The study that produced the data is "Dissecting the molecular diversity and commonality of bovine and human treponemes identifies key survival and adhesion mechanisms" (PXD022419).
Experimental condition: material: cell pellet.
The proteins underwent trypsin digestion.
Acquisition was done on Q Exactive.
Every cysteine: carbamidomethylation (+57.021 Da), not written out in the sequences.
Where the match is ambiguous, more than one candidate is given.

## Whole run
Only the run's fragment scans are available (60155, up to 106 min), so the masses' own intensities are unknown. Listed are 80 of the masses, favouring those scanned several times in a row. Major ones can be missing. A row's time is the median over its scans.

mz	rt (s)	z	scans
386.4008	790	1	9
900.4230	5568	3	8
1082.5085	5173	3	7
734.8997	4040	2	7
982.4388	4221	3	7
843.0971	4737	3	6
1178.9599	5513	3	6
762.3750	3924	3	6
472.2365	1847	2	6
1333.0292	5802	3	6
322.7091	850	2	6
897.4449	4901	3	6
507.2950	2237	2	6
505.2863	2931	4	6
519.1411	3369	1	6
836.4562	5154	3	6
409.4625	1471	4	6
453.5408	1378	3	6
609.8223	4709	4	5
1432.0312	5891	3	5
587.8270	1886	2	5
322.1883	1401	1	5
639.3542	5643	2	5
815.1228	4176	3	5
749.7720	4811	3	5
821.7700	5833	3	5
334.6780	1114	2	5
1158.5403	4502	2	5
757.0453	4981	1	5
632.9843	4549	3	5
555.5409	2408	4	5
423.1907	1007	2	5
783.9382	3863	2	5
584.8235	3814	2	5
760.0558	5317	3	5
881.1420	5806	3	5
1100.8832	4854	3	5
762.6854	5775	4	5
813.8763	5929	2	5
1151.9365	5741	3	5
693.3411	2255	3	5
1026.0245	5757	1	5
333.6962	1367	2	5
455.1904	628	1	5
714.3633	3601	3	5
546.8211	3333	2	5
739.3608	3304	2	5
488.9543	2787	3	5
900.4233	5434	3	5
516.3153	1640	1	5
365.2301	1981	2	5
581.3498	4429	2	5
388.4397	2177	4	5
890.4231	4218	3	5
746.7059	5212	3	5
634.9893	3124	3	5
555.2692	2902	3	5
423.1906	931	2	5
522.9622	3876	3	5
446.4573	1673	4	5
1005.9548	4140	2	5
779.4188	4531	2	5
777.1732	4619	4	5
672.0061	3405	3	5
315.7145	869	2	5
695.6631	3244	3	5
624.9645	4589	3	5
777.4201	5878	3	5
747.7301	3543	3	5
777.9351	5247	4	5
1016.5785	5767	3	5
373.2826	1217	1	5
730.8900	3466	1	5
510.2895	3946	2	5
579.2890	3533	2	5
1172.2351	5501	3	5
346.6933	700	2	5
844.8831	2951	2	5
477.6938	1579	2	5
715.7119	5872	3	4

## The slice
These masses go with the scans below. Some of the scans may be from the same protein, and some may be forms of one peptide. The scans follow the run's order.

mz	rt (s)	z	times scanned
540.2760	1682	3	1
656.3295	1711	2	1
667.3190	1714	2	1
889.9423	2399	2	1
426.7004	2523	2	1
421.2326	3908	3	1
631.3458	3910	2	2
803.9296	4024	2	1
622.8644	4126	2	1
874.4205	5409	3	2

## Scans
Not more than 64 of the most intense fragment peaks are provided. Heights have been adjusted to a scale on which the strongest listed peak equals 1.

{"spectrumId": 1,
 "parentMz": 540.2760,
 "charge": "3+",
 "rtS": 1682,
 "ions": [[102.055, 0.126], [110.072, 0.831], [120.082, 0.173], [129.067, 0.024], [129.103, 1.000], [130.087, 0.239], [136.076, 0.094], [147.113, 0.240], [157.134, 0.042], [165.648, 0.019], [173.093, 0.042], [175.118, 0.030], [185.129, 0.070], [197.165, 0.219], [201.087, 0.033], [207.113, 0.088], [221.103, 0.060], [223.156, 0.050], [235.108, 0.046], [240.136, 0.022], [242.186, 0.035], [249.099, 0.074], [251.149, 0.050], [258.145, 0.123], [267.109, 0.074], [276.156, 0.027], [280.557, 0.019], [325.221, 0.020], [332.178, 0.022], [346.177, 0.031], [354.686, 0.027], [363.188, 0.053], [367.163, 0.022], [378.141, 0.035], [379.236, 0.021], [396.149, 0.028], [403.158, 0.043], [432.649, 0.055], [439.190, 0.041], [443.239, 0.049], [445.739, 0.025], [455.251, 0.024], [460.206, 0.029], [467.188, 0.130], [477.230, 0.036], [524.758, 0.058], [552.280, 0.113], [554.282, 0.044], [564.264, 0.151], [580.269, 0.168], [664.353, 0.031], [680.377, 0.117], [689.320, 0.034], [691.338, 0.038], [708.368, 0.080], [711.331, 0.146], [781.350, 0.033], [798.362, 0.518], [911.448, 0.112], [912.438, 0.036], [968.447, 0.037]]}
Top hit: KIAEEHLSFSNSEK (confidence 0.99)
Fragment assignments: 147.11 (y1), 276.16 (y2), 363.19 (y3), 477.23 (y4), 564.26 (y5), 711.33 (y6), 798.36 (y7), 911.45 (y8), 524.76 (y9(2+)), 689.32 (y12(2+)), 242.19 (b2), 708.37 (b6), 354.69 (b6(2+)), 129.10 (y1-H2O), 130.09 (y1-NH3), 258.15 (y2-H2O), 173.09 (y3-H2O(2+)), 460.21 (y4-NH3), 580.27 (y10-H2O(2+)), 554.28 (b5-NH3), 691.34 (b6-NH3), 346.18 (b6-NH3(2+)), 445.74 (b8-H2O(2+)), 680.38 (a6), 157.13 (internal-IA-CO), 185.13 (internal-IA), 201.09 (internal-AE), 207.11 (internal-SF-CO), 223.16 (internal-HL-CO), 235.11 (internal-SF), 249.10 (internal-EH-H2O), 251.15 (internal-HL), 267.11 (internal-EH), 378.14 (internal-EEH-H2O), 396.15 (internal-EEH), 467.19 (internal-AEEH), 102.06 (immonium E), 110.07 (immonium H), 120.08 (immonium F)

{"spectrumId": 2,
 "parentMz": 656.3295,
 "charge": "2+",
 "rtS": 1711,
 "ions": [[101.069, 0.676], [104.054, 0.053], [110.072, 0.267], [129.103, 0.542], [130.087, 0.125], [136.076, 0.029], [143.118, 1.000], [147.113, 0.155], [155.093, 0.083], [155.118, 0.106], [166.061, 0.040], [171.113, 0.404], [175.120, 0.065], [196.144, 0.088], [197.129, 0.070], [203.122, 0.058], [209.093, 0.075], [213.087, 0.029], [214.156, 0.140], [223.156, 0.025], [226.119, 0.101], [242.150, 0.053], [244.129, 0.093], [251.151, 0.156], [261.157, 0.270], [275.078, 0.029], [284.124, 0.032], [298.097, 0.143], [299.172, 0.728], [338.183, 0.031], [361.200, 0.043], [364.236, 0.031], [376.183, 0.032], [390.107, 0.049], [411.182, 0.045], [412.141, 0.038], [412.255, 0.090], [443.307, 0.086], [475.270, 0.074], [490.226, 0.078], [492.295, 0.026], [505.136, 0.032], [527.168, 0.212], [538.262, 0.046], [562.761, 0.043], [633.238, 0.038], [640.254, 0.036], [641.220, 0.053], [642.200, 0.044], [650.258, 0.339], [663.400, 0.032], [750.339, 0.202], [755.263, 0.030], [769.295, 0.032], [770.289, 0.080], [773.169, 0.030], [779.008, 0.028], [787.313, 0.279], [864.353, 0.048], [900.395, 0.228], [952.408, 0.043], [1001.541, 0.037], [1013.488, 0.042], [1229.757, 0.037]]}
Top hit: GIQILHCNDNK (confidence 0.99)
Fragment assignments: 147.11 (y1), 261.16 (y2), 376.18 (y3), 490.23 (y4), 650.26 (y5), 787.31 (y6), 900.40 (y7), 1013.49 (y8), 171.11 (b2), 299.17 (b3), 412.26 (b4), 129.10 (y1-H2O), 130.09 (y1-NH3), 244.13 (y2-NH3), 770.29 (y6-NH3), 562.76 (y9-NH3(2+)), 143.12 (a2), 214.16 (internal-IQ-CO), 223.16 (internal-LH-CO), 242.15 (internal-IQ), 251.15 (internal-LH), 298.10 (internal-HC), 364.24 (internal-ILH), 390.11 (internal-CND), 411.18 (internal-LHC), 412.14 (internal-HCN), 492.30 (internal-QILH), 527.17 (internal-HCND), 110.07 (immonium H)

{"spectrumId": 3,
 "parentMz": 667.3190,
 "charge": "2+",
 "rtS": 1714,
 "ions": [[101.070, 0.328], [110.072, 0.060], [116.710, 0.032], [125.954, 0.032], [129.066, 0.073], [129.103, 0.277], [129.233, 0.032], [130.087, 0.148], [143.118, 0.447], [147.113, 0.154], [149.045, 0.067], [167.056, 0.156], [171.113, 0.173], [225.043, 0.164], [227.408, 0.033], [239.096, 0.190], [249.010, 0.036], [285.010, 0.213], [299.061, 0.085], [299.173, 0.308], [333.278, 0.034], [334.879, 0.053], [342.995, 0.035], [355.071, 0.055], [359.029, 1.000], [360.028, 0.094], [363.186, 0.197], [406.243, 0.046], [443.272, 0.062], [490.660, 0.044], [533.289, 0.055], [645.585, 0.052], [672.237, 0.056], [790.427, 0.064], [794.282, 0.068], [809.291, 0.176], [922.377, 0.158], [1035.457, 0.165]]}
Compared with scan 2, the neutral mass is about 21.98 Da heavier. Recurring here: that scan's b2, b3 and y1. Moved by the same mass: scan 2's y5 to 672.24, y6 to 809.29, y7 to 922.38, y8 to 1035.46.
Top hit: GIQILHCNDNK, carrying a sodium ion in place of a proton (+21.982 Da) at an undetermined site (confidence 0.90)
Fragment assignments: 147.11 (y1), 672.24 (y5), 809.29 (y6), 922.38 (y7), 1035.46 (y8), 171.11 (b2), 299.17 (b3), 129.10 (y1-H2O), 130.09 (y1-NH3), 143.12 (a2), 101.07 (immonium Q), 110.07 (immonium H)

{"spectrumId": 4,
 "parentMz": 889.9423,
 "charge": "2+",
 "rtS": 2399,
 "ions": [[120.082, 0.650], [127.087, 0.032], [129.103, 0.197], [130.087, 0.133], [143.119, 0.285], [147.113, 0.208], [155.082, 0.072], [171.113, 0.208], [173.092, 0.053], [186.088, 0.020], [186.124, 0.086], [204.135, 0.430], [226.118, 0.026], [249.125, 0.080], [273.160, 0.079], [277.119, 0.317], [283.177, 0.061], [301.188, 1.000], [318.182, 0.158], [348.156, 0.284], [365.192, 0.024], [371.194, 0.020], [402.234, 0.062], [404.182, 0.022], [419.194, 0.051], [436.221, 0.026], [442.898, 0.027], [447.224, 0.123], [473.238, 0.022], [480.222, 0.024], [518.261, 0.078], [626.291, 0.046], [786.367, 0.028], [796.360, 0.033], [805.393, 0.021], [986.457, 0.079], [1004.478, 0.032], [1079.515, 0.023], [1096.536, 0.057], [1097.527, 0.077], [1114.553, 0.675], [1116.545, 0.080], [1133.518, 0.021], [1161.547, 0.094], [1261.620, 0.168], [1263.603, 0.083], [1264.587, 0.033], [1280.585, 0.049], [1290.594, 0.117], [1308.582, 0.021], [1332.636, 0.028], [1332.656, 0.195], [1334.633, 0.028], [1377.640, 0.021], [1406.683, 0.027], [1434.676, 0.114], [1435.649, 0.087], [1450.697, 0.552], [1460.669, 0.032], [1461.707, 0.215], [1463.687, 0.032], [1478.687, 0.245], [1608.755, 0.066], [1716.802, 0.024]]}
Top hit: AVFEAFPQRDESTPGK (confidence 0.99)
Fragment assignments: 147.11 (y1), 204.14 (y2), 301.19 (y3), 402.23 (y4), 1114.55 (y10), 1261.62 (y11), 1332.66 (y12), 1461.71 (y13), 1608.76 (y14), 171.11 (b2), 318.18 (b3), 447.22 (b4), 518.26 (b5), 1377.64 (b12), 1478.69 (b13), 129.10 (y1-H2O), 130.09 (y1-NH3), 186.12 (y2-H2O), 283.18 (y3-H2O), 436.22 (y8-H2O(2+)), 1096.54 (y10-H2O), 1097.53 (y10-NH3), 1460.67 (b13-H2O), 143.12 (a2), 1450.70 (a13), 127.09 (internal-PG-CO), 155.08 (internal-PG), 226.12 (internal-PQ), 249.13 (internal-FE-CO), 277.12 (internal-FE), 348.16 (internal-FEA), 626.29 (internal-PQRDE), 120.08 (immonium F)

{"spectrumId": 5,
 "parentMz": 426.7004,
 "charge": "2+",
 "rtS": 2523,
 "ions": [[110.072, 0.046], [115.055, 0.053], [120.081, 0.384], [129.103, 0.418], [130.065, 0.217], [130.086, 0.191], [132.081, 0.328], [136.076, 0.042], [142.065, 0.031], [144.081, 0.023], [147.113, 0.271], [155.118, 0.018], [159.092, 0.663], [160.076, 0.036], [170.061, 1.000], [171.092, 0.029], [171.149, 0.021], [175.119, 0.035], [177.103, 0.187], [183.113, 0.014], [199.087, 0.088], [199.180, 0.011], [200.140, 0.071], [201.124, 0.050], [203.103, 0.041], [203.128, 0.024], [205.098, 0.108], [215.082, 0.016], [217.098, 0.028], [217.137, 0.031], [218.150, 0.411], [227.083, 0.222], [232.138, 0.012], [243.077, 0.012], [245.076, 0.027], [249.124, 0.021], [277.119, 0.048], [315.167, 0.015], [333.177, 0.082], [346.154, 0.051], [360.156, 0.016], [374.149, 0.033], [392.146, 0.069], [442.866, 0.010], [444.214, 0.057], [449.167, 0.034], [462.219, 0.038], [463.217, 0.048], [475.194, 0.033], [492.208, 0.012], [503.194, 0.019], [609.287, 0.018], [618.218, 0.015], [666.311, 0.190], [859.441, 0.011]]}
Top hit: WGFEDAK (confidence 0.99)
Fragment assignments: 147.11 (y1), 218.15 (y2), 333.18 (y3), 462.22 (y4), 609.29 (y5), 666.31 (y6), 129.10 (y1-H2O), 130.09 (y1-NH3), 200.14 (y2-H2O), 201.12 (y2-NH3), 315.17 (y3-H2O), 444.21 (y4-H2O), 392.15 (internal-FED), 449.17 (internal-GFED), 120.08 (immonium F), 159.09 (immonium W)

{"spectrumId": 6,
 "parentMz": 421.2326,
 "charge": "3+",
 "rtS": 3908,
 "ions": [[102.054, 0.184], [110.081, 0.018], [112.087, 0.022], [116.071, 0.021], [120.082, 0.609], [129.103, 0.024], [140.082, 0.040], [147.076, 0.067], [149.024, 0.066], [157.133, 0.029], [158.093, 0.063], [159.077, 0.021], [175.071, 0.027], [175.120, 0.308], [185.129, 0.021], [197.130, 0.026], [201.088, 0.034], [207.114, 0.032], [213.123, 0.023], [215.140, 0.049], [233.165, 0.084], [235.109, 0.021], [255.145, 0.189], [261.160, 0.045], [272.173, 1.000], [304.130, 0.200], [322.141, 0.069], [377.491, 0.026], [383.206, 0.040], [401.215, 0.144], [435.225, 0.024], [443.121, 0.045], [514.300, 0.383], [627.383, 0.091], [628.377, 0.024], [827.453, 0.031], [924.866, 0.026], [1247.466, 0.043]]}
Top hit: SSFLAEIIEPR (confidence 0.99)
Fragment assignments: 175.12 (y1), 272.17 (y2), 401.22 (y3), 514.30 (y4), 627.38 (y5), 175.07 (b2), 322.14 (b3), 435.23 (b4), 158.09 (y1-NH3), 255.15 (y2-NH3), 383.21 (y3-H2O), 304.13 (b3-H2O), 147.08 (a2), 157.13 (internal-LA-CO), 185.13 (internal-LA), 201.09 (internal-AE), 207.11 (internal-SF-CO), 233.17 (internal-FL-CO), 235.11 (internal-SF), 261.16 (internal-FL), 102.05 (immonium E), 112.09 (immonium R-NH3), 120.08 (immonium F)

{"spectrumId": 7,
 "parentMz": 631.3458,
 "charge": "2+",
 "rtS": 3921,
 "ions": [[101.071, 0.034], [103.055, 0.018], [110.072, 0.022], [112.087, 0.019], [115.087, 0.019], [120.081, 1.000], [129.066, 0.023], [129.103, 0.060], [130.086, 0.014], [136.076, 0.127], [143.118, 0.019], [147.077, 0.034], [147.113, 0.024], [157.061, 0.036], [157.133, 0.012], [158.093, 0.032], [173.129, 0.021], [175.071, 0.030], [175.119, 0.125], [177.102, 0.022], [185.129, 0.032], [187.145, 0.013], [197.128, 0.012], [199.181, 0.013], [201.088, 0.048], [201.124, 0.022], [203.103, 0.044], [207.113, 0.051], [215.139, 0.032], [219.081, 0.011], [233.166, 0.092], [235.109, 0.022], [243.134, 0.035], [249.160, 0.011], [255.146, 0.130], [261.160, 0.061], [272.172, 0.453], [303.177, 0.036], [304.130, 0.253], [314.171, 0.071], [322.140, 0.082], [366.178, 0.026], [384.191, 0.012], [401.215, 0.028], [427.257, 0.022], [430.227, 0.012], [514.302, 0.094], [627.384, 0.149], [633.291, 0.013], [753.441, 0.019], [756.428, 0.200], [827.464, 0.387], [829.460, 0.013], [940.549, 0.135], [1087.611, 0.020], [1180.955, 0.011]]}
The same neutral mass as scan 6, in a different charge state and at about the same time. Recurring here: scan 6's b2, b3, y1, y2, y3, y4 and y5.
Top hit: SSFLAEIIEPR (confidence 0.99)
Fragment assignments: 175.12 (y1), 272.17 (y2), 401.22 (y3), 514.30 (y4), 627.38 (y5), 756.43 (y6), 827.46 (y7), 940.55 (y8), 1087.61 (y9), 175.07 (b2), 322.14 (b3), 158.09 (y1-NH3), 255.15 (y2-NH3), 384.19 (y3-NH3), 157.06 (b2-H2O), 304.13 (b3-H2O), 147.08 (a2), 157.13 (internal-LA-CO), 185.13 (internal-LA), 201.09 (internal-AE), 207.11 (internal-SF-CO), 215.14 (internal-EI-CO), 233.17 (internal-FL-CO), 235.11 (internal-SF), 243.13 (internal-EI), 261.16 (internal-FL), 314.17 (internal-LAE), 427.26 (internal-LAEI), 112.09 (immonium R-NH3), 120.08 (immonium F)

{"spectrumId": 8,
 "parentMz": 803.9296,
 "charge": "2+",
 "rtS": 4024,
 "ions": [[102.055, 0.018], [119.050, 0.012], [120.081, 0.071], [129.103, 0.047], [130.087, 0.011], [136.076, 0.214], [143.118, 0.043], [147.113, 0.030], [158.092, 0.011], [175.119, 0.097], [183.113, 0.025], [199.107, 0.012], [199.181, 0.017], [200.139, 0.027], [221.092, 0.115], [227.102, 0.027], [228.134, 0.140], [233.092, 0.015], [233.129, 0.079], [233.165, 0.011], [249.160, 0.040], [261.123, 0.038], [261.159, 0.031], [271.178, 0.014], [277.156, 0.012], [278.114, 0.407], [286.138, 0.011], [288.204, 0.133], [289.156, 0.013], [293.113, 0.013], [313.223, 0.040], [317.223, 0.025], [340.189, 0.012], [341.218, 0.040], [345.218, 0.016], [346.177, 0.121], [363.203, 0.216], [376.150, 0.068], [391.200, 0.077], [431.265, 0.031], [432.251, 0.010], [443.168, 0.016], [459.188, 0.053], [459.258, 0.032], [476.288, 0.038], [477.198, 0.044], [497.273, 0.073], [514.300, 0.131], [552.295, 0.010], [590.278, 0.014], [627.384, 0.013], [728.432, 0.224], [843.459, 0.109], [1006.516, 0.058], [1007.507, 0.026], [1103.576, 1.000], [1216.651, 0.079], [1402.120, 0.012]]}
Top hit: YGGLLPYDTIPELR (confidence 0.99)
Fragment assignments: 175.12 (y1), 288.20 (y2), 514.30 (y4), 627.38 (y5), 728.43 (y6), 843.46 (y7), 1006.52 (y8), 1103.58 (y9), 552.30 (y9(2+)), 1216.65 (y10), 221.09 (b2), 278.11 (b3), 391.20 (b4), 158.09 (y1-NH3), 271.18 (y2-NH3), 497.27 (y4-NH3), 363.20 (a4), 199.11 (internal-PE-CO), 227.10 (internal-PE), 228.13 (internal-GGL), 233.13 (internal-PY-CO), 261.12 (internal-PY), 340.19 (internal-IPE), 341.22 (internal-GGLL), 376.15 (internal-PYD), 477.20 (internal-PYDT), 102.06 (immonium E), 136.08 (immonium Y)

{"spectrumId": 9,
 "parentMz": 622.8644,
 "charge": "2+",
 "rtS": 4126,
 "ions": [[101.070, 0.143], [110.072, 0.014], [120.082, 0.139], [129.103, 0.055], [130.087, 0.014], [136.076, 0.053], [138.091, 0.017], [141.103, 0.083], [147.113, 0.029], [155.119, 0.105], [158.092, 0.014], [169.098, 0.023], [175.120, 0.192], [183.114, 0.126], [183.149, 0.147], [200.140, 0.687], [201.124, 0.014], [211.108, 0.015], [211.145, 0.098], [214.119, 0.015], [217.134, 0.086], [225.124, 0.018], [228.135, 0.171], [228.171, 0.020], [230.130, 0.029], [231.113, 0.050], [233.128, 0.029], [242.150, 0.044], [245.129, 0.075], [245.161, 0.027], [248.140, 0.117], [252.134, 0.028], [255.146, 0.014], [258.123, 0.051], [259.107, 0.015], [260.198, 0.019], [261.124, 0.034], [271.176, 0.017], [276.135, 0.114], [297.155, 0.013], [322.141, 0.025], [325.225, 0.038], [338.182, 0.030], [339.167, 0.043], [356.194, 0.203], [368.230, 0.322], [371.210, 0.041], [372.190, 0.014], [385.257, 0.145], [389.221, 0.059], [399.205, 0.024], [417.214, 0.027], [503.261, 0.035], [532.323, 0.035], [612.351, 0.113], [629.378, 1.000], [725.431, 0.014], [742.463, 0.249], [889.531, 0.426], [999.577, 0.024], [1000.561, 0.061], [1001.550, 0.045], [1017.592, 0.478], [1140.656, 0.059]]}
Top hit: NIQFIPFPIR (confidence 0.99)
Fragment assignments: 175.12 (y1), 385.26 (y3), 532.32 (y4), 629.38 (y5), 742.46 (y6), 889.53 (y7), 1017.59 (y8), 228.14 (b2), 356.19 (b3), 503.26 (b4), 158.09 (y1-NH3), 271.18 (y2-NH3), 368.23 (y3-NH3), 612.35 (y5-NH3), 725.43 (y6-NH3), 1000.56 (y8-NH3), 211.11 (b2-NH3), 338.18 (b3-H2O), 339.17 (b3-NH3), 200.14 (a2), 183.15 (internal-IP-CO), 211.15 (internal-IP), 217.13 (internal-PF-CO), 242.15 (internal-IQ), 245.13 (internal-PF), 248.14 (internal-QF-CO), 276.14 (internal-QF), 389.22 (internal-IQF), 101.07 (immonium Q), 120.08 (immonium F)

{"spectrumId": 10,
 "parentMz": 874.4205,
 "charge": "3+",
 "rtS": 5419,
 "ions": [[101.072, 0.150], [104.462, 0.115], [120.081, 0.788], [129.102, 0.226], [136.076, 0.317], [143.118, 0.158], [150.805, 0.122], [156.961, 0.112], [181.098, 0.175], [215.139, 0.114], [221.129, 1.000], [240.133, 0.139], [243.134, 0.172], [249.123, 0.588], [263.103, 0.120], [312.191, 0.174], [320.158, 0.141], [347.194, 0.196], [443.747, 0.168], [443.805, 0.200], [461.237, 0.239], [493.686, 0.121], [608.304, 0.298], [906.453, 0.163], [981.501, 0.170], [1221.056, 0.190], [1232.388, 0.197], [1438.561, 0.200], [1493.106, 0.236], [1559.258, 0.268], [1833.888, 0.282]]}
Top hit: TFAAFDFCPTILEAMGIQFNAEK (confidence 0.90)
Fragment assignments: 347.19 (y3), 461.24 (y4), 608.30 (y5), 906.45 (y8), 249.12 (b2), 320.16 (b3), 129.10 (y1-H2O), 221.13 (a2), 215.14 (internal-TI), 243.13 (internal-LE), 263.10 (internal-FD), 312.19 (internal-PTI), 101.07 (immonium Q), 120.08 (immonium F)

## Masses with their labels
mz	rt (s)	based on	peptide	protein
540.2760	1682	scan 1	KIAEEHLSFSNSEK	LTA synthase family protein (A0AAE6IRA5)
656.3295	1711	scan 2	GIQILHCNDNK	Leucine Rich Repeat protein (A0A0B7H2V0)
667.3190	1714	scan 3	GIQILHCNDNK with a sodium ion in place of a proton (+21.982 Da) (unlocalised)	Leucine Rich Repeat protein (A0A0B7H2V0)
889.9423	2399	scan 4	AVFEAFPQRDESTPGK	Leucine Rich Repeat protein (A0A0B7H2V0)
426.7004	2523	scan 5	WGFEDAK	LTA synthase family protein (A0AAE6IRA5)
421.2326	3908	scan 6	SSFLAEIIEPR	LTA synthase family protein (A0AAE6IRA5)
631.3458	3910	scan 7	SSFLAEIIEPR	LTA synthase family protein (A0AAE6IRA5)
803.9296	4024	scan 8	YGGLLPYDTIPELR	LTA synthase family protein (A0AAE6IRA5)
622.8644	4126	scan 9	NIQFIPFPIR	LTA synthase family protein (A0AAE6IRA5)
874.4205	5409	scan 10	TFAAFDFCPTILEAMGIQFNAEK	LTA synthase family protein (A0AAE6IRA5)

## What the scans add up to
- Scans 1, 5, 6, 7, 8, 9 and 10: 6 peptides of LTA synthase family protein (FUT82_00920, A0AAE6IRA5, Treponema phagedenis). These scans cover residues 105-114, 194-221, 325-331, 449-471 and 502-512 of its 514 residues.
- Scans 2, 3 and 4: 2 peptides of Leucine Rich Repeat protein (FUT82_15790, A0A0B7H2V0, Treponema phagedenis). These scans cover residues 105-115 and 228-243 of its 295 residues.